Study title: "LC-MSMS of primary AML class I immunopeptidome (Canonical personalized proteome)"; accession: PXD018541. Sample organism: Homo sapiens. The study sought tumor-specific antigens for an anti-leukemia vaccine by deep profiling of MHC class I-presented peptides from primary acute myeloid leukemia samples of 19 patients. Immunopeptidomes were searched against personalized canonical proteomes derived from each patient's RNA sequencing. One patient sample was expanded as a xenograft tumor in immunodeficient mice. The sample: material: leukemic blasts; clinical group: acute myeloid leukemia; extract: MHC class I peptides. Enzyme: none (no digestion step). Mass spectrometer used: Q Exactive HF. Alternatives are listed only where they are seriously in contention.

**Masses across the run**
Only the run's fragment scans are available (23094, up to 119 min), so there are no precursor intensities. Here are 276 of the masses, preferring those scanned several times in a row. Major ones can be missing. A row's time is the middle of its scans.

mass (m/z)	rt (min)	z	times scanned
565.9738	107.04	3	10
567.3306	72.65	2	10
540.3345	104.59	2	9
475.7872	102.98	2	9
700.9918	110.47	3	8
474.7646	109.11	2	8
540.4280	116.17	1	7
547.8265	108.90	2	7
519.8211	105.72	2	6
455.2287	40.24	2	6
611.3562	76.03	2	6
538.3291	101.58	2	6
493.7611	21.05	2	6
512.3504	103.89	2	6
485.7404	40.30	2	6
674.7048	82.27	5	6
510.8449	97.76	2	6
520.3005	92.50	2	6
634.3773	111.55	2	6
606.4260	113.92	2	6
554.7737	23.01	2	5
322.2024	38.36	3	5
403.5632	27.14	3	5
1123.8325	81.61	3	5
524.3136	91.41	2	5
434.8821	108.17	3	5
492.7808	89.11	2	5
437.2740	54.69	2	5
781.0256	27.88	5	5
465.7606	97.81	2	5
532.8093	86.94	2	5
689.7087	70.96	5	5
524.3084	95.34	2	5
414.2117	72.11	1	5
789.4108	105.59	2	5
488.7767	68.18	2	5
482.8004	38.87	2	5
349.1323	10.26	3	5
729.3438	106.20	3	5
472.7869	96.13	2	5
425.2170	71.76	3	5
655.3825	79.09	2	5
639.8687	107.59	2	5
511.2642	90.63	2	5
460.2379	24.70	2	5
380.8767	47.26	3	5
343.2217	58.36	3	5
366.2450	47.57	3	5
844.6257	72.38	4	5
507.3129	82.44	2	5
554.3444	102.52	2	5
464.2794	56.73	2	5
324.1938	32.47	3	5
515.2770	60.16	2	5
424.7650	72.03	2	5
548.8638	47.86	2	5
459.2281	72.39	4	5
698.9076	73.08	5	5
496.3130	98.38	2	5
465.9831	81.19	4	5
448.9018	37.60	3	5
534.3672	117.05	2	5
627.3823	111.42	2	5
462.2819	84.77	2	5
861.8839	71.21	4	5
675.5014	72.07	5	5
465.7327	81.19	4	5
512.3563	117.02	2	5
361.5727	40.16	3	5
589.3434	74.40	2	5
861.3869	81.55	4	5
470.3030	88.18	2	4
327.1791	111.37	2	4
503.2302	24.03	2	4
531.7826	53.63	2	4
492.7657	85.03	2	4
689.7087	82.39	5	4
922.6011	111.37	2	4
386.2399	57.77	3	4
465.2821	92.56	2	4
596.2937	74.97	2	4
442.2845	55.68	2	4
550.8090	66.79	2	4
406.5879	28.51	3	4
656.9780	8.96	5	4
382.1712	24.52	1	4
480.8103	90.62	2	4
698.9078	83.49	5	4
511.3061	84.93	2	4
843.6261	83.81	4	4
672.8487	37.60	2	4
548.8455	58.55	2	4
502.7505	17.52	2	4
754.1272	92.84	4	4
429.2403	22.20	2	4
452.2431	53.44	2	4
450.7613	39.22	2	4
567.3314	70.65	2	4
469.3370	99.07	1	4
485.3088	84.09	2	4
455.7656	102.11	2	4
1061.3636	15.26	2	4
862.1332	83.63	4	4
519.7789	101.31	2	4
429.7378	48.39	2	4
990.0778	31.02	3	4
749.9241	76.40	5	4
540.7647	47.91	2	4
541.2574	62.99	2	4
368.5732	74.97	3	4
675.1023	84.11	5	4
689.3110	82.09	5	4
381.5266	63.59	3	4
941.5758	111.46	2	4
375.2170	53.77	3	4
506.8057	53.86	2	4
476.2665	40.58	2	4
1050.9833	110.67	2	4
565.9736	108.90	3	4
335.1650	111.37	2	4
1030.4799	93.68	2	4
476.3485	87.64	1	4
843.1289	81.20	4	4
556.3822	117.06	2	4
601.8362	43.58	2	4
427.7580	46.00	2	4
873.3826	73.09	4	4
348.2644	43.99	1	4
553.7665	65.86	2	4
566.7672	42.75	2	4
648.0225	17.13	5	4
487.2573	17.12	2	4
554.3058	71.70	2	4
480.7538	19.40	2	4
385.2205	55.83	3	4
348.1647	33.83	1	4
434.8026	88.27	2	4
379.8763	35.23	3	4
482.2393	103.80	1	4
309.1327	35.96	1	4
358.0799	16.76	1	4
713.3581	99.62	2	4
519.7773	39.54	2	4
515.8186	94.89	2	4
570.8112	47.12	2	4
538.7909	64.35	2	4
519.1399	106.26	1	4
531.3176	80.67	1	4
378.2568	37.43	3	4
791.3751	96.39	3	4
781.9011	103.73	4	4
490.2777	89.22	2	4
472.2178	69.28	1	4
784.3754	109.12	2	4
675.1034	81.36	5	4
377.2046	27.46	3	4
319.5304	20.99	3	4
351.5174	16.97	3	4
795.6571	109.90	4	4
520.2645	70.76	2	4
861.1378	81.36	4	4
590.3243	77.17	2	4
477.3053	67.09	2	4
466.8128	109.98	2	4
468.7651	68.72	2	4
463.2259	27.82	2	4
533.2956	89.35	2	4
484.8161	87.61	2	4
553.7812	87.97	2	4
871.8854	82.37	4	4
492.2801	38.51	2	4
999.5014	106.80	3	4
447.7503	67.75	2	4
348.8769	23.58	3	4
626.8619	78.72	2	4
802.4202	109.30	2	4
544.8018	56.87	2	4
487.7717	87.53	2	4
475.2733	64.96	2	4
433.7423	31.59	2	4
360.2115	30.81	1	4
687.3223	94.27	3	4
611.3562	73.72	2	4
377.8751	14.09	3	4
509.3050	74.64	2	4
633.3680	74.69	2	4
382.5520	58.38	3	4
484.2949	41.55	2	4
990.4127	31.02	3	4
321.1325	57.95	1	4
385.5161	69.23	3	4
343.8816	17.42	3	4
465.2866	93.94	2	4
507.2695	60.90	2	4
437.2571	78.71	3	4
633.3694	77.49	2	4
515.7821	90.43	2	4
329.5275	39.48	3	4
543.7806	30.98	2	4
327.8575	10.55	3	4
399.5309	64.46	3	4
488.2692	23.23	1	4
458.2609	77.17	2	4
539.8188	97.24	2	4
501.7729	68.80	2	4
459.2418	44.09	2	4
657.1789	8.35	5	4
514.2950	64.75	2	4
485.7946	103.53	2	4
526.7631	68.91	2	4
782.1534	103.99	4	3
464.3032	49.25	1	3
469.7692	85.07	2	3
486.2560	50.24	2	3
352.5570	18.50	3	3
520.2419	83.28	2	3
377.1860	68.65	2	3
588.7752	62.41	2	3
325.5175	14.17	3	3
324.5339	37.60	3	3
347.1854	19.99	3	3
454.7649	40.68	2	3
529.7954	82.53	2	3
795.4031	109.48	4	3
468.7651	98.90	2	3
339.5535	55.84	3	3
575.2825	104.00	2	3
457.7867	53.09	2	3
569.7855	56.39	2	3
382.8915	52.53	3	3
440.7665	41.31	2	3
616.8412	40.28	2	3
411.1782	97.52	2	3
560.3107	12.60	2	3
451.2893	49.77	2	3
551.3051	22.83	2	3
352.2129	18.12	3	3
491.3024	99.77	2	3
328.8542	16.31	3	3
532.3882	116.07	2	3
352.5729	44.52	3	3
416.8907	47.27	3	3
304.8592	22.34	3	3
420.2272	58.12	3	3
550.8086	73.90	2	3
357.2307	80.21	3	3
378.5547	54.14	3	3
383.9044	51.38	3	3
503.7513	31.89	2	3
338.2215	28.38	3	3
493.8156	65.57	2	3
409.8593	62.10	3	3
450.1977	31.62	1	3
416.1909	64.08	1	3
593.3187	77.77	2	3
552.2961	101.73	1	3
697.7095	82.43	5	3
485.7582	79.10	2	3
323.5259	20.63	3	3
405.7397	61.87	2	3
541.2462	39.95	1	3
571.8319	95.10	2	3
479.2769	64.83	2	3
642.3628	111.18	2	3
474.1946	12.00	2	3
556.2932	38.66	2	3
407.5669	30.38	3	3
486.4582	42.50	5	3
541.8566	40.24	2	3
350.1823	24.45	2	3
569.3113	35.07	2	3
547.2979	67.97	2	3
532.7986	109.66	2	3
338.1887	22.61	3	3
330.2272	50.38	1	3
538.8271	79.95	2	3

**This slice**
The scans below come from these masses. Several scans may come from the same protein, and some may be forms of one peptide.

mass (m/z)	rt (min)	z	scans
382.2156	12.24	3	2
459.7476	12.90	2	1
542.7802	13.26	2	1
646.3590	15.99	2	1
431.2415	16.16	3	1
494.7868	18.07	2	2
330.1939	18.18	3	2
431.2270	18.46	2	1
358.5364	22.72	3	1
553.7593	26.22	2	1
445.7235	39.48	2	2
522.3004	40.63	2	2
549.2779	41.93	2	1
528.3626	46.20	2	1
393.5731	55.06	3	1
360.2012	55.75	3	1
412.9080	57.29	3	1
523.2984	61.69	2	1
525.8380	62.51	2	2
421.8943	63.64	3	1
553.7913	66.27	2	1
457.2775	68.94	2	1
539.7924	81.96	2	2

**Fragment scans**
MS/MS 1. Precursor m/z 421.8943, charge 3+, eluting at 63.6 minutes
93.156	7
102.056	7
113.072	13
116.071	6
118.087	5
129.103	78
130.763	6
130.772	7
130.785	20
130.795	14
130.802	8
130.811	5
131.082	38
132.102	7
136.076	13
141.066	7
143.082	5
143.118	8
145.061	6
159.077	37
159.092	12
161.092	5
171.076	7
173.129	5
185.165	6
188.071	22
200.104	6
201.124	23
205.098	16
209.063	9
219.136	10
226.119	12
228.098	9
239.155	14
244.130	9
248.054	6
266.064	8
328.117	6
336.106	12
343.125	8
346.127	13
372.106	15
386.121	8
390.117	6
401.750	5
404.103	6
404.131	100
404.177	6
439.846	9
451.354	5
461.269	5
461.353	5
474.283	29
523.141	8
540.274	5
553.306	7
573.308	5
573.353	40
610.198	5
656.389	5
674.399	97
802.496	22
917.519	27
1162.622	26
Match: TGSTDKTVRLW (0.99)
Explained peaks:
93.156	7	unknown
102.056	7	unknown
113.072	13	unknown
116.071	6	unknown
118.087	5	unknown
129.103	78	unknown
130.763	6	unknown
130.772	7	unknown
130.785	20	unknown
130.795	14	unknown
130.802	8	unknown
130.811	5	unknown
131.082	38	a2
132.102	7	unknown
136.076	13	unknown
141.066	7	b2-H2O
143.082	5	unknown
143.118	8	unknown
145.061	6	unknown
159.077	37	b2
159.092	12	W immonium
161.092	5	unknown
171.076	7	unknown
173.129	5	unknown
185.165	6	unknown
188.071	22	unknown
200.104	6	unknown
201.124	23	unknown
205.098	16	y1
209.063	9	unknown
219.136	10	unknown
226.119	12	unknown
228.098	9	b3-H2O
239.155	14	unknown
244.130	9	unknown
248.054	6	unknown
266.064	8	unknown
328.117	6	unknown
336.106	12	unknown
343.125	8	unknown
346.127	13	unknown
372.106	15	unknown
386.121	8	unknown
390.117	6	unknown
401.750	5	y6++
404.103	6	unknown
404.131	100	unknown
404.177	6	unknown
439.846	9	unknown
451.354	5	unknown
461.269	5	unknown
461.353	5	unknown
474.283	29	y3
523.141	8	unknown
540.274	5	unknown
553.306	7	y9++
573.308	5	unknown
573.353	40	y4
610.198	5	unknown
656.389	5	y5-H2O
674.399	97	y5
802.496	22	y6
917.519	27	y7
1162.622	26	y10

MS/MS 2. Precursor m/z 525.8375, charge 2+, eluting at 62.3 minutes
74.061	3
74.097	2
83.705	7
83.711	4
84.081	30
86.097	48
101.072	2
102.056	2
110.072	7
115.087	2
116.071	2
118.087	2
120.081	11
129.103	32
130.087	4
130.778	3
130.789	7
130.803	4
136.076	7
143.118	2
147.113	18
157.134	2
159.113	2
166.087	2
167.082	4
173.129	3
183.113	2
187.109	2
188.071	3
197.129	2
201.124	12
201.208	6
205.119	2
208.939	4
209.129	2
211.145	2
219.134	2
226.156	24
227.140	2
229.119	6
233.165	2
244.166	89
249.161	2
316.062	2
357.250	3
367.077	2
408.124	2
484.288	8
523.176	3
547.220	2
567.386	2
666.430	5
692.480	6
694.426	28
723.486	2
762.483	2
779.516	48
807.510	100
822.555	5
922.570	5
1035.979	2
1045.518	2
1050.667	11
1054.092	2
Match: DLVRPLLPK (0.99)
Explained peaks:
74.061	3	unknown
74.097	2	unknown
83.705	7	unknown
83.711	4	unknown
84.081	30	K-NH3 immonium
86.097	48	L/I immonium
101.072	2	unknown
102.056	2	unknown
110.072	7	unknown
115.087	2	unknown
116.071	2	unknown
118.087	2	unknown
120.081	11	unknown
129.103	32	y1-H2O
130.087	4	y1-NH3
130.778	3	unknown
130.789	7	unknown
130.803	4	unknown
136.076	7	unknown
143.118	2	unknown
147.113	18	y1
157.134	2	unknown
159.113	2	unknown
166.087	2	unknown
167.082	4	unknown
173.129	3	unknown
183.113	2	unknown
187.109	2	unknown
188.071	3	unknown
197.129	2	unknown
201.124	12	a2
201.208	6	unknown
205.119	2	unknown
208.939	4	unknown
209.129	2	unknown
211.145	2	internal PL
219.134	2	unknown
226.156	24	y2-H2O
227.140	2	y2-NH3
229.119	6	b2
233.165	2	unknown
244.166	89	y2
249.161	2	unknown
316.062	2	unknown
357.250	3	y3
367.077	2	unknown
408.124	2	unknown
484.288	8	b4
523.176	3	unknown
547.220	2	unknown
567.386	2	y5
666.430	5	a6
692.480	6	unknown
694.426	28	b6
723.486	2	y6
762.483	2	unknown
779.516	48	a7
807.510	100	b7
822.555	5	y7
922.570	5	unknown
1035.979	2	unknown
1045.518	2	unknown
1050.667	11	precursor
1054.092	2	unknown

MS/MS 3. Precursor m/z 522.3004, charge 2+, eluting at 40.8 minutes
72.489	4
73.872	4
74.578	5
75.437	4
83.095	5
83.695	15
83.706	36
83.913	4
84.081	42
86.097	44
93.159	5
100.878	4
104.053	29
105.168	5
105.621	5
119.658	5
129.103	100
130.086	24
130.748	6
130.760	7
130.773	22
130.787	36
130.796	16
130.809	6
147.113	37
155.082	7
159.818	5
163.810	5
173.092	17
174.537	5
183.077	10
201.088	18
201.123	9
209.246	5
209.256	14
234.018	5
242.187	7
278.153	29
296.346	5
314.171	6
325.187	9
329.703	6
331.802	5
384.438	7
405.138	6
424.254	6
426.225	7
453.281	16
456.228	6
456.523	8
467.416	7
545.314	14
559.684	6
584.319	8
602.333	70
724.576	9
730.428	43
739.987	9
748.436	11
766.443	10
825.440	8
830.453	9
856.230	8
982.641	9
Match: EALKGGPLMK (0.99)
Explained peaks:
72.489	4	unknown
73.872	4	unknown
74.578	5	unknown
75.437	4	unknown
83.095	5	unknown
83.695	15	unknown
83.706	36	unknown
83.913	4	unknown
84.081	42	K-NH3 immonium
86.097	44	L/I immonium
93.159	5	unknown
100.878	4	unknown
104.053	29	M immonium
105.168	5	unknown
105.621	5	unknown
119.658	5	unknown
129.103	100	y1-H2O
130.086	24	y1-NH3
130.748	6	unknown
130.760	7	unknown
130.773	22	unknown
130.787	36	unknown
130.796	16	unknown
130.809	6	unknown
147.113	37	y1
155.082	7	internal GP
159.818	5	unknown
163.810	5	unknown
173.092	17	a2
174.537	5	unknown
183.077	10	b2-H2O
201.088	18	b2
201.123	9	unknown
209.246	5	unknown
209.256	14	unknown
234.018	5	unknown
242.187	7	internal LK
278.153	29	y2
296.346	5	unknown
314.171	6	b3
325.187	9	internal GGPL
329.703	6	unknown
331.802	5	unknown
384.438	7	unknown
405.138	6	unknown
424.254	6	b4-H2O
426.225	7	unknown
453.281	16	unknown
456.228	6	unknown
456.523	8	unknown
467.416	7	unknown
545.314	14	y5
559.684	6	unknown
584.319	8	unknown
602.333	70	y6
724.576	9	unknown
730.428	43	y7
739.987	9	unknown
748.436	11	b8-H2O
766.443	10	b8
825.440	8	unknown
830.453	9	unknown
856.230	8	unknown
982.641	9	unknown

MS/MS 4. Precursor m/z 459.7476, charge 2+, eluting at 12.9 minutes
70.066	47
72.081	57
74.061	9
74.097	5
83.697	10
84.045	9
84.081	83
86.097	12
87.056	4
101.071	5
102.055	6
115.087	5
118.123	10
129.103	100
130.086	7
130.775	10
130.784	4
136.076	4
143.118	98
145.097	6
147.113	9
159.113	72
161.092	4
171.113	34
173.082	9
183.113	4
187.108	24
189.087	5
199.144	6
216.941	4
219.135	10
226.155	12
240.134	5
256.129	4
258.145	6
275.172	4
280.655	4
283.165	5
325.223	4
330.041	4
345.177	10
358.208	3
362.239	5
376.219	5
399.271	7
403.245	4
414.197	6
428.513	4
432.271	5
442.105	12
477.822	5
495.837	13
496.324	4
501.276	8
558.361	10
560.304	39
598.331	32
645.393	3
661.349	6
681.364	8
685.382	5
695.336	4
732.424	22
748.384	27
Match: AVSTPSTQK (0.99)
Explained peaks:
70.066	47	P immonium
72.081	57	V immonium
74.061	9	T immonium
74.097	5	unknown
83.697	10	unknown
84.045	9	Q-NH3 immonium
84.081	83	K-NH3 immonium
86.097	12	unknown
87.056	4	unknown
101.071	5	Q immonium
102.055	6	unknown
115.087	5	unknown
118.123	10	unknown
129.103	100	y1-H2O
130.086	7	y1-NH3
130.775	10	unknown
130.784	4	unknown
136.076	4	unknown
143.118	98	a2
145.097	6	unknown
147.113	9	y1
159.113	72	unknown
161.092	4	unknown
171.113	34	b2
173.082	9	unknown
183.113	4	unknown
187.108	24	unknown
189.087	5	unknown
199.144	6	unknown
216.941	4	unknown
219.135	10	unknown
226.155	12	unknown
240.134	5	b3-H2O
256.129	4	unknown
258.145	6	b3
275.172	4	y2
280.655	4	y5++
283.165	5	unknown
325.223	4	unknown
330.041	4	unknown
345.177	10	unknown
358.208	3	y3-H2O
362.239	5	unknown
376.219	5	y3
399.271	7	unknown
403.245	4	unknown
414.197	6	internal PSTQ
428.513	4	unknown
432.271	5	unknown
442.105	12	unknown
477.822	5	unknown
495.837	13	unknown
496.324	4	unknown
501.276	8	unknown
558.361	10	unknown
560.304	39	y5
598.331	32	unknown
645.393	3	unknown
661.349	6	y6
681.364	8	unknown
685.382	5	unknown
695.336	4	unknown
732.424	22	unknown
748.384	27	y7

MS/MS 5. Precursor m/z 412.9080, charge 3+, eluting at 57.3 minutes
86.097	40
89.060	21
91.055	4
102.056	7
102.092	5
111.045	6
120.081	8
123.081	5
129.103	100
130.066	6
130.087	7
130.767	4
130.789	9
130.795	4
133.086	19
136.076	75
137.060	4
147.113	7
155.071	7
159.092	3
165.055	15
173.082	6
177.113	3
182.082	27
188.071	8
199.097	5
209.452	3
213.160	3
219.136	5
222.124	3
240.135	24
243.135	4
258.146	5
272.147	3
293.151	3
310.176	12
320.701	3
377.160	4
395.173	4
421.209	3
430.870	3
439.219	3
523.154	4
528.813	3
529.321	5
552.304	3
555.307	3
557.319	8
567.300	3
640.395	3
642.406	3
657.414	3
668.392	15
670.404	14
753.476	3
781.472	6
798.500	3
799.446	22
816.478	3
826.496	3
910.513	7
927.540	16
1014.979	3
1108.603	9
Match: KTRWIIEKY (0.98)
Explained peaks:
86.097	40	L/I immonium
89.060	21	unknown
91.055	4	unknown
102.056	7	E immonium
102.092	5	unknown
111.045	6	unknown
120.081	8	unknown
123.081	5	unknown
129.103	100	unknown
130.066	6	unknown
130.087	7	unknown
130.767	4	unknown
130.789	9	unknown
130.795	4	unknown
133.086	19	unknown
136.076	75	Y immonium
137.060	4	unknown
147.113	7	unknown
155.071	7	unknown
159.092	3	W immonium
165.055	15	unknown
173.082	6	unknown
177.113	3	unknown
182.082	27	y1
188.071	8	unknown
199.097	5	unknown
209.452	3	unknown
213.160	3	unknown
219.136	5	unknown
222.124	3	unknown
240.135	24	unknown
243.135	4	unknown
258.146	5	unknown
272.147	3	unknown
293.151	3	y2-NH3
310.176	12	y2
320.701	3	unknown
377.160	4	unknown
395.173	4	unknown
421.209	3	y3-H2O
430.870	3	unknown
439.219	3	y3
523.154	4	unknown
528.813	3	unknown
529.321	5	unknown
552.304	3	y4
555.307	3	b4-NH3
557.319	8	internal TRWI
567.300	3	unknown
640.395	3	unknown
642.406	3	unknown
657.414	3	unknown
668.392	15	b5-NH3
670.404	14	unknown
753.476	3	unknown
781.472	6	b6-NH3
798.500	3	b6
799.446	22	unknown
816.478	3	unknown
826.496	3	unknown
910.513	7	b7-NH3
927.540	16	b7
1014.979	3	unknown
1108.603	9	unknown

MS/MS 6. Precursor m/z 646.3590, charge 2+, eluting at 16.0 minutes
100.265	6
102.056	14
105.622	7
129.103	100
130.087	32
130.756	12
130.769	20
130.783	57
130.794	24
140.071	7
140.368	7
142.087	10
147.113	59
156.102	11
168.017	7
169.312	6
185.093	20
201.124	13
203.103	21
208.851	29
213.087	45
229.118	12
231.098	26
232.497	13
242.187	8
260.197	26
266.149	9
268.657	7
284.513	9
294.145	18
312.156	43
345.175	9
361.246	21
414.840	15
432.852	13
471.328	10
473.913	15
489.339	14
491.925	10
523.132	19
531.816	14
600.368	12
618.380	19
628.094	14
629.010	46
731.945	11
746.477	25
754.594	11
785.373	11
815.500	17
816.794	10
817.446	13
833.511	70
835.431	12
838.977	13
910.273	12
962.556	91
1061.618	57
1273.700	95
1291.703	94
Match: ETVESKEKTLK (0.99)
Explained peaks:
100.265	6	unknown
102.056	14	a1
105.622	7	unknown
129.103	100	y1-H2O
130.087	32	y1-NH3
130.756	12	unknown
130.769	20	unknown
130.783	57	unknown
130.794	24	unknown
140.071	7	unknown
140.368	7	unknown
142.087	10	unknown
147.113	59	y1
156.102	11	unknown
168.017	7	unknown
169.312	6	unknown
185.093	20	unknown
201.124	13	internal TV
203.103	21	a2
208.851	29	unknown
213.087	45	b2-H2O
229.118	12	internal VE
231.098	26	b2
232.497	13	unknown
242.187	8	y2-H2O
260.197	26	y2
266.149	9	unknown
268.657	7	unknown
284.513	9	unknown
294.145	18	unknown
312.156	43	b3-H2O
345.175	9	internal ESK
361.246	21	y3
414.840	15	unknown
432.852	13	unknown
471.328	10	y4-H2O
473.913	15	unknown
489.339	14	y4
491.925	10	unknown
523.132	19	unknown
531.816	14	unknown
600.368	12	y5-H2O
618.380	19	y5
628.094	14	unknown
629.010	46	unknown
731.945	11	unknown
746.477	25	y6
754.594	11	unknown
785.373	11	b7-H2O
815.500	17	y7-H2O
816.794	10	unknown
817.446	13	unknown
833.511	70	y7
835.431	12	unknown
838.977	13	unknown
910.273	12	unknown
962.556	91	y8
1061.618	57	y9
1273.700	95	unknown
1291.703	94	precursor

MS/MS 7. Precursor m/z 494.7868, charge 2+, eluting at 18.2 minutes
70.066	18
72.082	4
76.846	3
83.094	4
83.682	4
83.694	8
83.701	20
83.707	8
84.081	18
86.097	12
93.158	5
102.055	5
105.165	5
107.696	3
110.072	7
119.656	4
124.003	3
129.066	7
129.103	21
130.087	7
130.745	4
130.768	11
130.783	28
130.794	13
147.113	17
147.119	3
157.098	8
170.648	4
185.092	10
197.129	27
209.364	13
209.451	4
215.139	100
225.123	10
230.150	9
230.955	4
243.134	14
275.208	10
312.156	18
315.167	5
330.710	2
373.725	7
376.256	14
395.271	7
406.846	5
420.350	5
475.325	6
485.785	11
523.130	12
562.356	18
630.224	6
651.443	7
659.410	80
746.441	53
Match: EISPSVTKK (0.99)
Explained peaks:
70.066	18	P immonium
72.082	4	V immonium
76.846	3	unknown
83.094	4	unknown
83.682	4	unknown
83.694	8	unknown
83.701	20	unknown
83.707	8	unknown
84.081	18	K-NH3 immonium
86.097	12	L/I immonium
93.158	5	unknown
102.055	5	a1
105.165	5	unknown
107.696	3	unknown
110.072	7	unknown
119.656	4	unknown
124.003	3	unknown
129.066	7	unknown
129.103	21	y1-H2O
130.087	7	y1-NH3
130.745	4	unknown
130.768	11	unknown
130.783	28	unknown
130.794	13	unknown
147.113	17	y1
147.119	3	unknown
157.098	8	internal SP-CO
170.648	4	unknown
185.092	10	internal SP
197.129	27	unknown
209.364	13	unknown
209.451	4	unknown
215.139	100	a2
225.123	10	b2-H2O
230.150	9	internal TK
230.955	4	unknown
243.134	14	b2
275.208	10	y2
312.156	18	b3-H2O
315.167	5	unknown
330.710	2	unknown
373.725	7	y7++
376.256	14	y3
395.271	7	unknown
406.846	5	unknown
420.350	5	unknown
475.325	6	y4
485.785	11	precursor-H2O++
523.130	12	unknown
562.356	18	y5
630.224	6	unknown
651.443	7	unknown
659.410	80	y6
746.441	53	y7

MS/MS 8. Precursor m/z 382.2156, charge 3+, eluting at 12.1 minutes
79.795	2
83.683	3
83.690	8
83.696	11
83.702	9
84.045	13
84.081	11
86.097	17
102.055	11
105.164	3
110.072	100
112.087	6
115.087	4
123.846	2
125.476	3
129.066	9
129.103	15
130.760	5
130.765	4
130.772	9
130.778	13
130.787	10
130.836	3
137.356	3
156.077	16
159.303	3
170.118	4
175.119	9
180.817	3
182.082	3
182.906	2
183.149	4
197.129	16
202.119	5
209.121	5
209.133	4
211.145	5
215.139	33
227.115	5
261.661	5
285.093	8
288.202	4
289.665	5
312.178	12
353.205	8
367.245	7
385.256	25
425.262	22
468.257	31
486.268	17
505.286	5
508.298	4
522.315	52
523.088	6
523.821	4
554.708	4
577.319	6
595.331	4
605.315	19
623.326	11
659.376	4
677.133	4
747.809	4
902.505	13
Match: EISRHPLRH (0.99)
Explained peaks:
79.795	2	unknown
83.683	3	unknown
83.690	8	unknown
83.696	11	unknown
83.702	9	unknown
84.045	13	E-H2O immonium
84.081	11	unknown
86.097	17	L/I immonium
102.055	11	a1
105.164	3	unknown
110.072	100	H immonium
112.087	6	R-NH3 immonium
115.087	4	unknown
123.846	2	unknown
125.476	3	unknown
129.066	9	unknown
129.103	15	unknown
130.760	5	unknown
130.765	4	unknown
130.772	9	unknown
130.778	13	unknown
130.787	10	unknown
130.836	3	unknown
137.356	3	unknown
156.077	16	y1
159.303	3	unknown
170.118	4	unknown
175.119	9	unknown
180.817	3	unknown
182.082	3	unknown
182.906	2	unknown
183.149	4	internal PL-CO
197.129	16	unknown
202.119	5	unknown
209.121	5	unknown
209.133	4	unknown
211.145	5	internal PL
215.139	33	a2
227.115	5	unknown
261.661	5	y4++
285.093	8	unknown
288.202	4	unknown
289.665	5	unknown
312.178	12	y2
353.205	8	unknown
367.245	7	internal PLR
385.256	25	unknown
425.262	22	y3
468.257	31	b4-H2O
486.268	17	b4
505.286	5	y4-NH3
508.298	4	y8++
522.315	52	y4
523.088	6	unknown
523.821	4	unknown
554.708	4	unknown
577.319	6	unknown
595.331	4	a5
605.315	19	b5-H2O
623.326	11	b5
659.376	4	y5
677.133	4	unknown
747.809	4	unknown
902.505	13	y7

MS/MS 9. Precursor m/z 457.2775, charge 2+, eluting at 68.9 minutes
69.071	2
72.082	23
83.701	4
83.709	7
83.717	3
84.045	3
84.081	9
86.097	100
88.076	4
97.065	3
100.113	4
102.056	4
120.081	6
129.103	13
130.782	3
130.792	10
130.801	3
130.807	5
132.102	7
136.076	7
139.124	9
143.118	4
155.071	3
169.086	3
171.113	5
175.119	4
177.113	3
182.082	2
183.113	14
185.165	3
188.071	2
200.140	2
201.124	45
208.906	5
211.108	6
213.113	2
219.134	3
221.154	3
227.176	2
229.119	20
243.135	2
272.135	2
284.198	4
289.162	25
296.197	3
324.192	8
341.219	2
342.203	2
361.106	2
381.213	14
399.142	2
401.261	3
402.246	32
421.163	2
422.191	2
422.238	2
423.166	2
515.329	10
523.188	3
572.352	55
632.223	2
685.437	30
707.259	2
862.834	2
Match: EVIGLLGGR (0.99)
Explained peaks:
69.071	2	unknown
72.082	23	V immonium
83.701	4	unknown
83.709	7	unknown
83.717	3	unknown
84.045	3	E-H2O immonium
84.081	9	unknown
86.097	100	L/I immonium
88.076	4	unknown
97.065	3	unknown
100.113	4	unknown
102.056	4	a1
120.081	6	unknown
129.103	13	unknown
130.782	3	unknown
130.792	10	unknown
130.801	3	unknown
130.807	5	unknown
132.102	7	unknown
136.076	7	unknown
139.124	9	unknown
143.118	4	internal IG-CO
155.071	3	unknown
169.086	3	unknown
171.113	5	internal IG
175.119	4	y1
177.113	3	unknown
182.082	2	unknown
183.113	14	unknown
185.165	3	unknown
188.071	2	unknown
200.140	2	unknown
201.124	45	a2
208.906	5	unknown
211.108	6	b2-H2O
213.113	2	unknown
219.134	3	unknown
221.154	3	unknown
227.176	2	internal LL
229.119	20	b2
243.135	2	unknown
272.135	2	y3-NH3
284.198	4	internal IGL
289.162	25	y3
296.197	3	unknown
324.192	8	b3-H2O
341.219	2	internal GLLG
342.203	2	b3
361.106	2	unknown
381.213	14	b4-H2O
399.142	2	unknown
401.261	3	unknown
402.246	32	y4
421.163	2	unknown
422.191	2	unknown
422.238	2	unknown
423.166	2	unknown
515.329	10	y5
523.188	3	unknown
572.352	55	y6
632.223	2	unknown
685.437	30	y7
707.259	2	unknown
862.834	2	unknown

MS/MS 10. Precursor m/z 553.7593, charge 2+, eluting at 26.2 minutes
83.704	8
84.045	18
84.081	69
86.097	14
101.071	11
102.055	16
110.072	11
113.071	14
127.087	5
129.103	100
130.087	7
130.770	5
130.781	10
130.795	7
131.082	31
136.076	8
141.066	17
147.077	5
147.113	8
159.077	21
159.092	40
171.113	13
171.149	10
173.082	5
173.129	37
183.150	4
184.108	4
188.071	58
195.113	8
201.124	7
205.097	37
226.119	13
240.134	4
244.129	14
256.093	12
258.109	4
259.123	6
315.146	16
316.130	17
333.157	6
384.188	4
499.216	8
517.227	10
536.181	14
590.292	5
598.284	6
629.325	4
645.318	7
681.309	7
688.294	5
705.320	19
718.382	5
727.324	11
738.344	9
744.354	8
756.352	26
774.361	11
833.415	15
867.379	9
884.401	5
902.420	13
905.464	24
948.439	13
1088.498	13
Match: GTDKDKEQW (0.99)
Explained peaks:
83.704	8	unknown
84.045	18	E-H2O immonium
84.081	69	K-NH3 immonium
86.097	14	unknown
101.071	11	Q immonium
102.055	16	E immonium
110.072	11	unknown
113.071	14	unknown
127.087	5	unknown
129.103	100	unknown
130.087	7	unknown
130.770	5	unknown
130.781	10	unknown
130.795	7	unknown
131.082	31	a2
136.076	8	unknown
141.066	17	b2-H2O
147.077	5	unknown
147.113	8	unknown
159.077	21	b2
159.092	40	W immonium
171.113	13	unknown
171.149	10	unknown
173.082	5	unknown
173.129	37	unknown
183.150	4	unknown
184.108	4	unknown
188.071	58	unknown
195.113	8	unknown
201.124	7	unknown
205.097	37	y1
226.119	13	unknown
240.134	4	unknown
244.129	14	unknown
256.093	12	b3-H2O
258.109	4	unknown
259.123	6	unknown
315.146	16	y2-H2O
316.130	17	y2-NH3
333.157	6	y2
384.188	4	b4-H2O
499.216	8	b5-H2O
517.227	10	b5
536.181	14	unknown
590.292	5	y4
598.284	6	unknown
629.325	4	unknown
645.318	7	b6
681.309	7	unknown
688.294	5	y5-NH3
705.320	19	y5
718.382	5	unknown
727.324	11	unknown
738.344	9	unknown
744.354	8	unknown
756.352	26	b7-H2O
774.361	11	b7
833.415	15	y6
867.379	9	unknown
884.401	5	b8-H2O
902.420	13	b8
905.464	24	unknown
948.439	13	y7
1088.498	13	unknown

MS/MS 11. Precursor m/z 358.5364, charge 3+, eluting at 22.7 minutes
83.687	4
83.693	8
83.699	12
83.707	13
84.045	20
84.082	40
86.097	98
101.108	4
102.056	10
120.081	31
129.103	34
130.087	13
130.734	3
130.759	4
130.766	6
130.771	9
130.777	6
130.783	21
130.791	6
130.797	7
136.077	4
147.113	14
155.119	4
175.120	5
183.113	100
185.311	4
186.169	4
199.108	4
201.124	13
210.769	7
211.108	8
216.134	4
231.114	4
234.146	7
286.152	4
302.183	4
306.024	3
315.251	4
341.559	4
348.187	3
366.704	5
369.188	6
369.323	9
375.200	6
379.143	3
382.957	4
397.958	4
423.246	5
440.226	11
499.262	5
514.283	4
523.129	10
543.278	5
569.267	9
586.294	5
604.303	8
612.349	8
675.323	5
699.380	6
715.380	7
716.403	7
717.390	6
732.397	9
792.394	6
Match: EVLERVNSK (0.99)
Explained peaks:
83.687	4	unknown
83.693	8	unknown
83.699	12	unknown
83.707	13	unknown
84.045	20	E-H2O immonium
84.082	40	K-NH3 immonium
86.097	98	L/I immonium
101.108	4	K immonium
102.056	10	a1
120.081	31	unknown
129.103	34	y1-H2O
130.087	13	y1-NH3
130.734	3	unknown
130.759	4	unknown
130.766	6	unknown
130.771	9	unknown
130.777	6	unknown
130.783	21	unknown
130.791	6	unknown
130.797	7	unknown
136.077	4	unknown
147.113	14	y1
155.119	4	unknown
175.120	5	unknown
183.113	100	unknown
185.311	4	unknown
186.169	4	unknown
199.108	4	unknown
201.124	13	a2
210.769	7	unknown
211.108	8	b2-H2O
216.134	4	y2-H2O
231.114	4	unknown
234.146	7	y2
286.152	4	unknown
302.183	4	y5++
306.024	3	unknown
315.251	4	unknown
341.559	4	unknown
348.187	3	y3
366.704	5	y6++
369.188	6	unknown
369.323	9	unknown
375.200	6	unknown
379.143	3	unknown
382.957	4	unknown
397.958	4	unknown
423.246	5	y7++
440.226	11	unknown
499.262	5	internal ERVN
514.283	4	unknown
523.129	10	unknown
543.278	5	unknown
569.267	9	unknown
586.294	5	unknown
604.303	8	unknown
612.349	8	unknown
675.323	5	unknown
699.380	6	unknown
715.380	7	y6-NH3
716.403	7	unknown
717.390	6	unknown
732.397	9	y6
792.394	6	unknown

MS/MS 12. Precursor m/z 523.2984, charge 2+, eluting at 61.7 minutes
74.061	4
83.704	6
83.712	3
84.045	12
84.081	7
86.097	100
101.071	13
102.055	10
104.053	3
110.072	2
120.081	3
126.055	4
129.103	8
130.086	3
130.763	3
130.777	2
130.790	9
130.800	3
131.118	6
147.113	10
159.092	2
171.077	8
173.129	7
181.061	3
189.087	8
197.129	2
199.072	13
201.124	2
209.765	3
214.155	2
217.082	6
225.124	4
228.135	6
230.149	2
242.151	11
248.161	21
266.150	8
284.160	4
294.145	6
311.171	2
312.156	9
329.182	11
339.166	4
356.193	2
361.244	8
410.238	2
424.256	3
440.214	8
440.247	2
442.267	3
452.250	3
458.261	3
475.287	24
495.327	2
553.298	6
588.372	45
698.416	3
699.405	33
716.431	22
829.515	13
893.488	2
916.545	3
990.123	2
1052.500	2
Match: ESLQLNLTK (0.99)
Explained peaks:
74.061	4	T immonium
83.704	6	unknown
83.712	3	unknown
84.045	12	E-H2O immonium
84.081	7	K-NH3 immonium
86.097	100	L/I immonium
101.071	13	Q immonium
102.055	10	a1
104.053	3	unknown
110.072	2	unknown
120.081	3	unknown
126.055	4	unknown
129.103	8	y1-H2O
130.086	3	y1-NH3
130.763	3	unknown
130.777	2	unknown
130.790	9	unknown
130.800	3	unknown
131.118	6	unknown
147.113	10	y1
159.092	2	unknown
171.077	8	unknown
173.129	7	internal SL-CO
181.061	3	unknown
189.087	8	a2
197.129	2	unknown
199.072	13	b2-H2O
201.124	2	internal SL
209.765	3	unknown
214.155	2	internal LQ-CO
217.082	6	b2
225.124	4	unknown
228.135	6	internal LN
230.149	2	y2-H2O
242.151	11	internal LQ
248.161	21	y2
266.150	8	unknown
284.160	4	unknown
294.145	6	unknown
311.171	2	internal SLQ-H2O
312.156	9	b3-H2O
329.182	11	internal SLQ
339.166	4	unknown
356.193	2	internal QLN
361.244	8	y3
410.238	2	unknown
424.256	3	unknown
440.214	8	b4-H2O
440.247	2	unknown
442.267	3	internal SLQL
452.250	3	unknown
458.261	3	y4-NH3
475.287	24	y4
495.327	2	unknown
553.298	6	b5-H2O
588.372	45	y5
698.416	3	y6-H2O
699.405	33	y6-NH3
716.431	22	y6
829.515	13	y7
893.488	2	unknown
916.545	3	y8
990.123	2	unknown
1052.500	2	unknown

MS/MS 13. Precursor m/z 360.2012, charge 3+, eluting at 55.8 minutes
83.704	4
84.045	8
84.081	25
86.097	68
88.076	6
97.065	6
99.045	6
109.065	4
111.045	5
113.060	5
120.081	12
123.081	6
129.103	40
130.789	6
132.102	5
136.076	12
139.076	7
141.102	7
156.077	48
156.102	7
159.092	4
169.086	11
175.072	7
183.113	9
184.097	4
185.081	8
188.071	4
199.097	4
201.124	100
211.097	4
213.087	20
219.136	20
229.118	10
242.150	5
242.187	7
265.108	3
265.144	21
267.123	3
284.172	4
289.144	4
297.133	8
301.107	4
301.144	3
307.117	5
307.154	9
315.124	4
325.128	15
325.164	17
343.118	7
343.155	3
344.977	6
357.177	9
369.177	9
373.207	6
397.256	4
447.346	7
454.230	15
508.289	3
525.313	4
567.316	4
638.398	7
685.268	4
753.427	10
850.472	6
Match: DLPDIQIKH (0.99)
Explained peaks:
83.704	4	unknown
84.045	8	Q-NH3 immonium
84.081	25	K-NH3 immonium
86.097	68	L/I immonium
88.076	6	unknown
97.065	6	unknown
99.045	6	unknown
109.065	4	unknown
111.045	5	unknown
113.060	5	unknown
120.081	12	unknown
123.081	6	unknown
129.103	40	unknown
130.789	6	unknown
132.102	5	unknown
136.076	12	unknown
139.076	7	unknown
141.102	7	unknown
156.077	48	y1
156.102	7	unknown
159.092	4	unknown
169.086	11	unknown
175.072	7	unknown
183.113	9	unknown
184.097	4	unknown
185.081	8	unknown
188.071	4	unknown
199.097	4	unknown
201.124	100	a2
211.097	4	unknown
213.087	20	unknown
219.136	20	unknown
229.118	10	b2
242.150	5	unknown
242.187	7	unknown
265.108	3	unknown
265.144	21	unknown
267.123	3	unknown
284.172	4	y2
289.144	4	unknown
297.133	8	unknown
301.107	4	unknown
301.144	3	unknown
307.117	5	unknown
307.154	9	unknown
315.124	4	unknown
325.128	15	unknown
325.164	17	unknown
343.118	7	unknown
343.155	3	unknown
344.977	6	unknown
357.177	9	internal DIQ
369.177	9	unknown
373.207	6	unknown
397.256	4	y3
447.346	7	unknown
454.230	15	internal PDIQ
508.289	3	y4-NH3
525.313	4	y4
567.316	4	internal PDIQI
638.398	7	y5
685.268	4	unknown
753.427	10	y6
850.472	6	y7

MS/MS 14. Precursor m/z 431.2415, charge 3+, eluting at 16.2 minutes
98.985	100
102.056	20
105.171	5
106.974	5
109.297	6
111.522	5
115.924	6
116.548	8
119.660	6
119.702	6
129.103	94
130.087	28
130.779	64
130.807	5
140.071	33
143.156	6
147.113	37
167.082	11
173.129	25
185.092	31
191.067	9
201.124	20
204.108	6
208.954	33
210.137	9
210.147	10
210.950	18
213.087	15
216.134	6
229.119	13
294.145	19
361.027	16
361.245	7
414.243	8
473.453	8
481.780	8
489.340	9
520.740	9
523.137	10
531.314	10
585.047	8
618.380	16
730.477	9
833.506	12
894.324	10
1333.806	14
The same neutral mass as scan 6, in a different charge state and at about the same time. The peaks in common include that scan's y1, y3, y4, y5 and y7.
Match: ETVESKEKTLK (0.99)
Explained peaks:
98.985	100	unknown
102.056	20	a1
105.171	5	unknown
106.974	5	unknown
109.297	6	unknown
111.522	5	unknown
115.924	6	unknown
116.548	8	unknown
119.660	6	unknown
119.702	6	unknown
129.103	94	y1-H2O
130.087	28	y1-NH3
130.779	64	unknown
130.807	5	unknown
140.071	33	unknown
143.156	6	unknown
147.113	37	y1
167.082	11	unknown
173.129	25	unknown
185.092	31	unknown
191.067	9	unknown
201.124	20	unknown
204.108	6	unknown
208.954	33	unknown
210.137	9	unknown
210.147	10	unknown
210.950	18	unknown
213.087	15	b2-H2O
216.134	6	unknown
229.119	13	unknown
294.145	19	unknown
361.027	16	unknown
361.245	7	y3
414.243	8	unknown
473.453	8	unknown
481.780	8	y8++
489.340	9	y4
520.740	9	unknown
523.137	10	unknown
531.314	10	y9++
585.047	8	unknown
618.380	16	y5
730.477	9	unknown
833.506	12	y7
894.324	10	unknown
1333.806	14	unknown

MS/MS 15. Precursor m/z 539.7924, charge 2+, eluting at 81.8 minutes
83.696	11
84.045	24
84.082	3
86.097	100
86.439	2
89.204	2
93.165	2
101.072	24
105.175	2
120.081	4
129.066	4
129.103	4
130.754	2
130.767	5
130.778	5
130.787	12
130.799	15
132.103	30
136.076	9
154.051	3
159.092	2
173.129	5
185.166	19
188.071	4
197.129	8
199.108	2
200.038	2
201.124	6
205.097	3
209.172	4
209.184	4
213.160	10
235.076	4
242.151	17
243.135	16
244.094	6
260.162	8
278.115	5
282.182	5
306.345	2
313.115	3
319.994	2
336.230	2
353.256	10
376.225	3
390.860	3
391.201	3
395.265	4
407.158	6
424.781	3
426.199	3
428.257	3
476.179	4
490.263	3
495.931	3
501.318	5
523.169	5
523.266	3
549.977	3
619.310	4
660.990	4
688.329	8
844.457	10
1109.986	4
Match: VLYNESLQL (0.99)
Explained peaks:
83.696	11	unknown
84.045	24	E-H2O immonium
84.082	3	unknown
86.097	100	L/I immonium
86.439	2	unknown
89.204	2	unknown
93.165	2	unknown
101.072	24	Q immonium
105.175	2	unknown
120.081	4	unknown
129.066	4	unknown
129.103	4	unknown
130.754	2	unknown
130.767	5	unknown
130.778	5	unknown
130.787	12	unknown
130.799	15	unknown
132.103	30	y1
136.076	9	Y immonium
154.051	3	unknown
159.092	2	unknown
173.129	5	internal SL-CO
185.166	19	a2
188.071	4	unknown
197.129	8	unknown
199.108	2	unknown
200.038	2	unknown
201.124	6	internal SL
205.097	3	unknown
209.172	4	unknown
209.184	4	unknown
213.160	10	b2
235.076	4	unknown
242.151	17	y2-H2O
243.135	16	y2-NH3
244.094	6	internal NE
260.162	8	y2
278.115	5	internal YN
282.182	5	unknown
306.345	2	unknown
313.115	3	unknown
319.994	2	unknown
336.230	2	unknown
353.256	10	unknown
376.225	3	b3
390.860	3	unknown
391.201	3	internal LYN
395.265	4	unknown
407.158	6	internal YNE
424.781	3	unknown
426.199	3	unknown
428.257	3	unknown
476.179	4	unknown
490.263	3	b4
495.931	3	unknown
501.318	5	unknown
523.169	5	unknown
523.266	3	unknown
549.977	3	unknown
619.310	4	b5
660.990	4	unknown
688.329	8	b6-H2O
844.457	10	unknown
1109.986	4	unknown

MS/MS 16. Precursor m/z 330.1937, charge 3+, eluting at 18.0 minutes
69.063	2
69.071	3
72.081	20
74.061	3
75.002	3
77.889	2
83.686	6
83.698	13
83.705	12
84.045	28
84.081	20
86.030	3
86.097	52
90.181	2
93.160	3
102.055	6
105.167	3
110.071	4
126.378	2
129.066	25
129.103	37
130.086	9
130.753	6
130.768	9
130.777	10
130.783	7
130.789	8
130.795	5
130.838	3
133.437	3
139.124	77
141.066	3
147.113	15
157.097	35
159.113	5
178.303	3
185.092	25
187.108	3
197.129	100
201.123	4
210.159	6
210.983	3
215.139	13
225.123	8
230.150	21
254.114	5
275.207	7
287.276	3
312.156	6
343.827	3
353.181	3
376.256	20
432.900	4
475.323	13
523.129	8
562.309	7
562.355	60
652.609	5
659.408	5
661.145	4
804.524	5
Same neutral mass as scan 7, at another charge and at about the same time. Shared peaks include scan 7's y1, y2, y3, y4, y5 and y6.
Match: EISPSVTKK (0.99)
Explained peaks:
69.063	2	unknown
69.071	3	unknown
72.081	20	V immonium
74.061	3	y1++
75.002	3	unknown
77.889	2	unknown
83.686	6	unknown
83.698	13	unknown
83.705	12	unknown
84.045	28	E-H2O immonium
84.081	20	K-NH3 immonium
86.030	3	unknown
86.097	52	L/I immonium
90.181	2	unknown
93.160	3	unknown
102.055	6	a1
105.167	3	unknown
110.071	4	unknown
126.378	2	unknown
129.066	25	unknown
129.103	37	y1-H2O
130.086	9	y1-NH3
130.753	6	unknown
130.768	9	unknown
130.777	10	unknown
130.783	7	unknown
130.789	8	unknown
130.795	5	unknown
130.838	3	unknown
133.437	3	unknown
139.124	77	unknown
141.066	3	unknown
147.113	15	y1
157.097	35	unknown
159.113	5	unknown
178.303	3	unknown
185.092	25	unknown
187.108	3	unknown
197.129	100	unknown
201.123	4	unknown
210.159	6	unknown
210.983	3	unknown
215.139	13	a2
225.123	8	b2-H2O
230.150	21	unknown
254.114	5	unknown
275.207	7	y2
287.276	3	unknown
312.156	6	b3-H2O
343.827	3	unknown
353.181	3	unknown
376.256	20	y3
432.900	4	unknown
475.323	13	y4
523.129	8	unknown
562.309	7	unknown
562.355	60	y5
652.609	5	unknown
659.408	5	y6
661.145	4	unknown
804.524	5	unknown

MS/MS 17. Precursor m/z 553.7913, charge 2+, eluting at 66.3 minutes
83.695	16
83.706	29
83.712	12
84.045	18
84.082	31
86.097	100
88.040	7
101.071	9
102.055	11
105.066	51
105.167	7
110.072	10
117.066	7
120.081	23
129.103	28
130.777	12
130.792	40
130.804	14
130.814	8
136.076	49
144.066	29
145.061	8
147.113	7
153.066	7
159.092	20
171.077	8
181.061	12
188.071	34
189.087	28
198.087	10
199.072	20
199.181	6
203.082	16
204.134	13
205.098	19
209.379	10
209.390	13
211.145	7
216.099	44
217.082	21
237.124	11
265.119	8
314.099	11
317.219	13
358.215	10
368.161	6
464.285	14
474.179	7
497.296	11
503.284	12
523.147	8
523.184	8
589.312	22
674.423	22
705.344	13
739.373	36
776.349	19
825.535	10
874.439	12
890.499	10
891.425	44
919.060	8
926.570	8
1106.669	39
Match: DTDTPLFIGK (0.99)
Explained peaks:
83.695	16	unknown
83.706	29	unknown
83.712	12	unknown
84.045	18	unknown
84.082	31	K-NH3 immonium
86.097	100	L/I immonium
88.040	7	a1
101.071	9	unknown
102.055	11	unknown
105.066	51	unknown
105.167	7	unknown
110.072	10	unknown
117.066	7	unknown
120.081	23	F immonium
129.103	28	y1-H2O
130.777	12	unknown
130.792	40	unknown
130.804	14	unknown
130.814	8	unknown
136.076	49	unknown
144.066	29	unknown
145.061	8	unknown
147.113	7	y1
153.066	7	unknown
159.092	20	unknown
171.077	8	unknown
181.061	12	unknown
188.071	34	unknown
189.087	28	a2
198.087	10	unknown
199.072	20	b2-H2O
199.181	6	unknown
203.082	16	unknown
204.134	13	y2
205.098	19	unknown
209.379	10	unknown
209.390	13	unknown
211.145	7	unknown
216.099	44	unknown
217.082	21	b2
237.124	11	unknown
265.119	8	unknown
314.099	11	b3-H2O
317.219	13	y3
358.215	10	internal PLF
368.161	6	unknown
464.285	14	y4
474.179	7	unknown
497.296	11	unknown
503.284	12	unknown
523.147	8	unknown
523.184	8	unknown
589.312	22	unknown
674.423	22	y6
705.344	13	unknown
739.373	36	unknown
776.349	19	unknown
825.535	10	unknown
874.439	12	unknown
890.499	10	y8
891.425	44	unknown
919.060	8	unknown
926.570	8	unknown
1106.669	39	unknown

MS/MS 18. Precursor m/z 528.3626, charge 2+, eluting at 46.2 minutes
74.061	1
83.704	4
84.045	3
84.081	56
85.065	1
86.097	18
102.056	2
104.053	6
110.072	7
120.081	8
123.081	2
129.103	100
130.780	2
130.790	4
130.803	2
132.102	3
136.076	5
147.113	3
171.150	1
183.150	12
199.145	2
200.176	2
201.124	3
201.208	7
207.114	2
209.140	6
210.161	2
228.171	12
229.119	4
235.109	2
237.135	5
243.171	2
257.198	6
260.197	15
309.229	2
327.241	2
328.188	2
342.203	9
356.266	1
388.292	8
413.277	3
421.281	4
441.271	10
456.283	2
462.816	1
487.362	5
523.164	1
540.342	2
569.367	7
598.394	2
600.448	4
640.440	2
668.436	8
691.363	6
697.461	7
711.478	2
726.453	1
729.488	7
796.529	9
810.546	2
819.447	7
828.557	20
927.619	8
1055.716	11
Match: KVVEIVKKL (0.99)
Explained peaks:
74.061	1	unknown
83.704	4	unknown
84.045	3	E-H2O immonium
84.081	56	K-NH3 immonium
85.065	1	unknown
86.097	18	L/I immonium
102.056	2	E immonium
104.053	6	unknown
110.072	7	unknown
120.081	8	unknown
123.081	2	unknown
129.103	100	unknown
130.780	2	unknown
130.790	4	unknown
130.803	2	unknown
132.102	3	y1
136.076	5	unknown
147.113	3	unknown
171.150	1	unknown
183.150	12	unknown
199.145	2	unknown
200.176	2	a2
201.124	3	unknown
201.208	7	unknown
207.114	2	unknown
209.140	6	unknown
210.161	2	b2-H2O
228.171	12	b2
229.119	4	unknown
235.109	2	unknown
237.135	5	unknown
243.171	2	y2-NH3
257.198	6	unknown
260.197	15	y2
309.229	2	b3-H2O
327.241	2	b3
328.188	2	internal VVE
342.203	9	internal VEI
356.266	1	internal VKK
388.292	8	y3
413.277	3	unknown
421.281	4	unknown
441.271	10	internal VVEI
456.283	2	b4
462.816	1	b8++
487.362	5	y4
523.164	1	unknown
540.342	2	unknown
569.367	7	b5
598.394	2	unknown
600.448	4	y5
640.440	2	a6
668.436	8	b6
691.363	6	unknown
697.461	7	unknown
711.478	2	y6-H2O
726.453	1	unknown
729.488	7	y6
796.529	9	b7
810.546	2	y7-H2O
819.447	7	unknown
828.557	20	y7
927.619	8	y8
1055.716	11	precursor

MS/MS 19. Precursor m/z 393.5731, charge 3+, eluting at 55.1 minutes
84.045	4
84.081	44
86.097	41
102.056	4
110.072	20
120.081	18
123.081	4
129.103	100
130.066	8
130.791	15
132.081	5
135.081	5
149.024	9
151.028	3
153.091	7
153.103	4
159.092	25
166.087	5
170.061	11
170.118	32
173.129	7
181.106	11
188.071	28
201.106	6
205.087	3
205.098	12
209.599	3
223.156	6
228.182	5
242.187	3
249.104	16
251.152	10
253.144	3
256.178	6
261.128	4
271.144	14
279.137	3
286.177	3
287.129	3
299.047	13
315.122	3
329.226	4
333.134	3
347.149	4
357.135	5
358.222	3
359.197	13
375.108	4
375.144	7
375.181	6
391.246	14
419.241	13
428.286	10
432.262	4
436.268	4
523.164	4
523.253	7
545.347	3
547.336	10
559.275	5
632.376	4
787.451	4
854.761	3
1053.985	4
Match: RVYKSLKVW (0.99)
Explained peaks:
84.045	4	unknown
84.081	44	K-NH3 immonium
86.097	41	L/I immonium
102.056	4	unknown
110.072	20	unknown
120.081	18	unknown
123.081	4	unknown
129.103	100	unknown
130.066	8	unknown
130.791	15	unknown
132.081	5	unknown
135.081	5	unknown
149.024	9	unknown
151.028	3	unknown
153.091	7	unknown
153.103	4	unknown
159.092	25	W immonium
166.087	5	unknown
170.061	11	unknown
170.118	32	unknown
173.129	7	unknown
181.106	11	unknown
188.071	28	unknown
201.106	6	unknown
205.087	3	unknown
205.098	12	y1
209.599	3	unknown
223.156	6	unknown
228.182	5	a2
242.187	3	unknown
249.104	16	unknown
251.152	10	unknown
253.144	3	unknown
256.178	6	b2
261.128	4	unknown
271.144	14	unknown
279.137	3	unknown
286.177	3	unknown
287.129	3	unknown
299.047	13	unknown
315.122	3	unknown
329.226	4	unknown
333.134	3	unknown
347.149	4	unknown
357.135	5	unknown
358.222	3	unknown
359.197	13	unknown
375.108	4	unknown
375.144	7	unknown
375.181	6	unknown
391.246	14	a3
419.241	13	b3
428.286	10	internal SLKV
432.262	4	y3
436.268	4	unknown
523.164	4	unknown
523.253	7	unknown
545.347	3	y4
547.336	10	b4
559.275	5	unknown
632.376	4	y5
787.451	4	unknown
854.761	3	unknown
1053.985	4	unknown

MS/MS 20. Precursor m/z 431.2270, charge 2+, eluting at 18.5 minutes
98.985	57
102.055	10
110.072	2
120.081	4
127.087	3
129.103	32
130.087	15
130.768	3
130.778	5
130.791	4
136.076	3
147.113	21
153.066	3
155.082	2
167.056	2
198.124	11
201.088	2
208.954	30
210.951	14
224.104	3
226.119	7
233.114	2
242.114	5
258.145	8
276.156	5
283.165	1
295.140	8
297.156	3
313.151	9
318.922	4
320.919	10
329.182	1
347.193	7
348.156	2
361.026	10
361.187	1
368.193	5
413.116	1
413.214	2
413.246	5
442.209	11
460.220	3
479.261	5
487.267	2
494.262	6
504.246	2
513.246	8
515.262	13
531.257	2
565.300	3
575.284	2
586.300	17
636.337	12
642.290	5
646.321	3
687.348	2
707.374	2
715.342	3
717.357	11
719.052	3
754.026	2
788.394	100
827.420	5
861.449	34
Match: GPAAAFAGTV (0.99)
Explained peaks:
98.985	57	unknown
102.055	10	unknown
110.072	2	unknown
120.081	4	F immonium
127.087	3	a2
129.103	32	unknown
130.087	15	unknown
130.768	3	unknown
130.778	5	unknown
130.791	4	unknown
136.076	3	unknown
147.113	21	unknown
153.066	3	unknown
155.082	2	b2
167.056	2	unknown
198.124	11	a3
201.088	2	unknown
208.954	30	unknown
210.951	14	unknown
224.104	3	unknown
226.119	7	b3
233.114	2	unknown
242.114	5	unknown
258.145	8	y3-H2O
276.156	5	y3
283.165	1	unknown
295.140	8	unknown
297.156	3	b4
313.151	9	unknown
318.922	4	unknown
320.919	10	unknown
329.182	1	y4-H2O
347.193	7	y4
348.156	2	unknown
361.026	10	unknown
361.187	1	unknown
368.193	5	b5
413.116	1	unknown
413.214	2	unknown
413.246	5	unknown
442.209	11	unknown
460.220	3	unknown
479.261	5	unknown
487.267	2	a6
494.262	6	y5
504.246	2	unknown
513.246	8	unknown
515.262	13	b6
531.257	2	unknown
565.300	3	y6
575.284	2	unknown
586.300	17	b7
636.337	12	y7
642.290	5	unknown
646.321	3	unknown
687.348	2	unknown
707.374	2	y8
715.342	3	unknown
717.357	11	unknown
719.052	3	unknown
754.026	2	unknown
788.394	100	unknown
827.420	5	unknown
861.449	34	precursor

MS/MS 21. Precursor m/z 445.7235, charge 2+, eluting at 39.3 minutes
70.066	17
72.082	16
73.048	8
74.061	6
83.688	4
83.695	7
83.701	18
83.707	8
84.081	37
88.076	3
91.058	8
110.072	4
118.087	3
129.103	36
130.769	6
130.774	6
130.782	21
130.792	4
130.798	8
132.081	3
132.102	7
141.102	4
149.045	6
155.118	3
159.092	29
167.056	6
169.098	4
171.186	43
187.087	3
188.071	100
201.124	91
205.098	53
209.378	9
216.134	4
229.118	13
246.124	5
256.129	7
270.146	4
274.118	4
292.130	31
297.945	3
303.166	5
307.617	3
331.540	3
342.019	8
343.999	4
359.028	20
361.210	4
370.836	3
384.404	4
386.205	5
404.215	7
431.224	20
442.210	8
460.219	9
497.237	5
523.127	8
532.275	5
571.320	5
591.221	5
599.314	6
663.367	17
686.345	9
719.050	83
Match: KSSGAPASW (0.99)
Explained peaks:
70.066	17	P immonium
72.082	16	unknown
73.048	8	unknown
74.061	6	unknown
83.688	4	unknown
83.695	7	unknown
83.701	18	unknown
83.707	8	unknown
84.081	37	K-NH3 immonium
88.076	3	unknown
91.058	8	unknown
110.072	4	unknown
118.087	3	unknown
129.103	36	unknown
130.769	6	unknown
130.774	6	unknown
130.782	21	unknown
130.792	4	unknown
130.798	8	unknown
132.081	3	unknown
132.102	7	unknown
141.102	4	unknown
149.045	6	unknown
155.118	3	unknown
159.092	29	W immonium
167.056	6	unknown
169.098	4	unknown
171.186	43	unknown
187.087	3	y1-H2O
188.071	100	unknown
201.124	91	unknown
205.098	53	y1
209.378	9	unknown
216.134	4	b2
229.118	13	unknown
246.124	5	unknown
256.129	7	b6-NH3++
270.146	4	unknown
274.118	4	y2-H2O
292.130	31	y2
297.945	3	unknown
303.166	5	b3
307.617	3	unknown
331.540	3	unknown
342.019	8	unknown
343.999	4	unknown
359.028	20	unknown
361.210	4	unknown
370.836	3	unknown
384.404	4	unknown
386.205	5	unknown
404.215	7	unknown
431.224	20	b5
442.210	8	y4-H2O
460.219	9	y4
497.237	5	unknown
523.127	8	unknown
532.275	5	unknown
571.320	5	a7
591.221	5	unknown
599.314	6	b7
663.367	17	unknown
686.345	9	b8
719.050	83	unknown

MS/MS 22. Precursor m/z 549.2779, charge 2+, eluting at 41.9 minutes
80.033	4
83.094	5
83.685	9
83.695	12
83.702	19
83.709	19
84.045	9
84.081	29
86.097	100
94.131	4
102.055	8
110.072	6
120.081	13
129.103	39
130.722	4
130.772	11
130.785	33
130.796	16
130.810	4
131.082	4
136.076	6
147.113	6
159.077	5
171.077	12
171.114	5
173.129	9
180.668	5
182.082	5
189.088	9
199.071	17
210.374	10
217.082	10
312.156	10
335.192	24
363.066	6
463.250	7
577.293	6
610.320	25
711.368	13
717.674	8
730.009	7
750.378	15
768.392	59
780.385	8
Match: ESLGTFQSTK (0.99)
Explained peaks:
80.033	4	unknown
83.094	5	unknown
83.685	9	unknown
83.695	12	unknown
83.702	19	unknown
83.709	19	unknown
84.045	9	E-H2O immonium
84.081	29	K-NH3 immonium
86.097	100	L/I immonium
94.131	4	unknown
102.055	8	a1
110.072	6	unknown
120.081	13	F immonium
129.103	39	y1-H2O
130.722	4	unknown
130.772	11	unknown
130.785	33	unknown
130.796	16	unknown
130.810	4	unknown
131.082	4	internal GT-CO
136.076	6	unknown
147.113	6	y1
159.077	5	internal GT
171.077	12	unknown
171.114	5	internal LG
173.129	9	unknown
180.668	5	unknown
182.082	5	unknown
189.088	9	a2
199.071	17	b2-H2O
210.374	10	unknown
217.082	10	b2
312.156	10	b3-H2O
335.192	24	y3
363.066	6	unknown
463.250	7	y4
577.293	6	unknown
610.320	25	y5
711.368	13	y6
717.674	8	unknown
730.009	7	unknown
750.378	15	y7-H2O
768.392	59	y7
780.385	8	unknown

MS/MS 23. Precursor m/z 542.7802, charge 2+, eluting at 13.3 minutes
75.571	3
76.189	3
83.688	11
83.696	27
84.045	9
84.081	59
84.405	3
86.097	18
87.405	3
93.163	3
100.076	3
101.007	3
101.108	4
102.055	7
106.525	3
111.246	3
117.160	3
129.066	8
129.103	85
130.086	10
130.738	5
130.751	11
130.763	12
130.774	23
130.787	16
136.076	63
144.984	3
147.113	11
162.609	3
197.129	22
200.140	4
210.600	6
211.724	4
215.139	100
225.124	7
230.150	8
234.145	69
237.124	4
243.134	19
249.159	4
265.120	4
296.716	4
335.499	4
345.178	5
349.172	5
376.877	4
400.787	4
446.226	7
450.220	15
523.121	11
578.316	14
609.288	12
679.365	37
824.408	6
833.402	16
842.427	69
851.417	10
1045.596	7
Match: EIYTKTDSK (0.99)
Explained peaks:
75.571	3	unknown
76.189	3	unknown
83.688	11	unknown
83.696	27	unknown
84.045	9	E-H2O immonium
84.081	59	K-NH3 immonium
84.405	3	unknown
86.097	18	L/I immonium
87.405	3	unknown
93.163	3	unknown
100.076	3	unknown
101.007	3	unknown
101.108	4	K immonium
102.055	7	a1
106.525	3	unknown
111.246	3	unknown
117.160	3	unknown
129.066	8	unknown
129.103	85	y1-H2O
130.086	10	y1-NH3
130.738	5	unknown
130.751	11	unknown
130.763	12	unknown
130.774	23	unknown
130.787	16	unknown
136.076	63	Y immonium
144.984	3	unknown
147.113	11	y1
162.609	3	unknown
197.129	22	unknown
200.140	4	unknown
210.600	6	unknown
211.724	4	unknown
215.139	100	a2
225.124	7	b2-H2O
230.150	8	internal TK
234.145	69	y2
237.124	4	internal YT-CO
243.134	19	b2
249.159	4	unknown
265.120	4	internal YT
296.716	4	unknown
335.499	4	unknown
345.178	5	internal KTD
349.172	5	y3
376.877	4	unknown
400.787	4	unknown
446.226	7	internal TKTD
450.220	15	y4
523.121	11	unknown
578.316	14	y5
609.288	12	unknown
679.365	37	y6
824.408	6	y7-H2O
833.402	16	b7-H2O
842.427	69	y7
851.417	10	b7
1045.596	7	unknown

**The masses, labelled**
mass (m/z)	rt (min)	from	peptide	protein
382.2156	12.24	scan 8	EISRHPLRH	FHIP2A
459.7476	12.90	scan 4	AVSTPSTQK	GRAMD4
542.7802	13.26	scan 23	EIYTKTDSK	AKAP13
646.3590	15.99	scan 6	ETVESKEKTLK	PHF3
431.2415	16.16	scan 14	ETVESKEKTLK	PHF3
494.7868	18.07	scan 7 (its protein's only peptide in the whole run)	EISPSVTKK	RYBP (rests on one peptide)
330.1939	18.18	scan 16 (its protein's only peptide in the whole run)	EISPSVTKK	RYBP (rests on one peptide)
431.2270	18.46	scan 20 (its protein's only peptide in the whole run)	GPAAAFAGTV	ZXDA (or a close relative) (rests on one peptide)
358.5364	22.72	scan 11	EVLERVNSK	RNF20
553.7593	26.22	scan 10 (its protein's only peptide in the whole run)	GTDKDKEQW	LDHA (rests on one peptide)
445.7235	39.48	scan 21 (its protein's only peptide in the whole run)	KSSGAPASW	DHX40 (rests on one peptide)
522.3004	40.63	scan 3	EALKGGPLMK	AKAP13
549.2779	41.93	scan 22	ESLGTFQSTK	XAB2
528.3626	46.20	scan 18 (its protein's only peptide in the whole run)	KVVEIVKKL	SART1 (rests on one peptide)
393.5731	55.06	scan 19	RVYKSLKVW	XAB2
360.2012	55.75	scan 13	DLPDIQIKH	PRKDC
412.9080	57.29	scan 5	KTRWIIEKY	MYSM1
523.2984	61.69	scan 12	ESLQLNLTK	MAPRE1
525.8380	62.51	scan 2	DLVRPLLPK	SON
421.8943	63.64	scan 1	TGSTDKTVRLW	TAF5L
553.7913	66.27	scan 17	DTDTPLFIGK	SMCHD1
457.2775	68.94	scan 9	EVIGLLGGR	MYSM1
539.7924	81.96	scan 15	VLYNESLQL	RNF20

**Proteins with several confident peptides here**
- Scans 3 and 23: 2 peptides of A-kinase anchor protein 13 (AKAP13, Q12802). These scans cover residues 2203-2211 and 2413-2422 of its 2813 residues.
- Scans 5 and 9: 2 peptides of Deubiquitinase MYSM1 (MYSM1, Q5VVJ2). These scans cover residues 597-605 and 744-752 of its 828 residues.
- Scans 11 and 15: 2 peptides of E3 ubiquitin-protein ligase BRE1A (RNF20, Q5VTR2). These scans cover residues 294-302 and 390-398 of its 975 residues.
- Scans 19 and 22: 2 peptides of Pre-mRNA-splicing factor SYF1 (XAB2, Q9HCS7). These scans cover residues 479-487 and 495-504 of its 855 residues.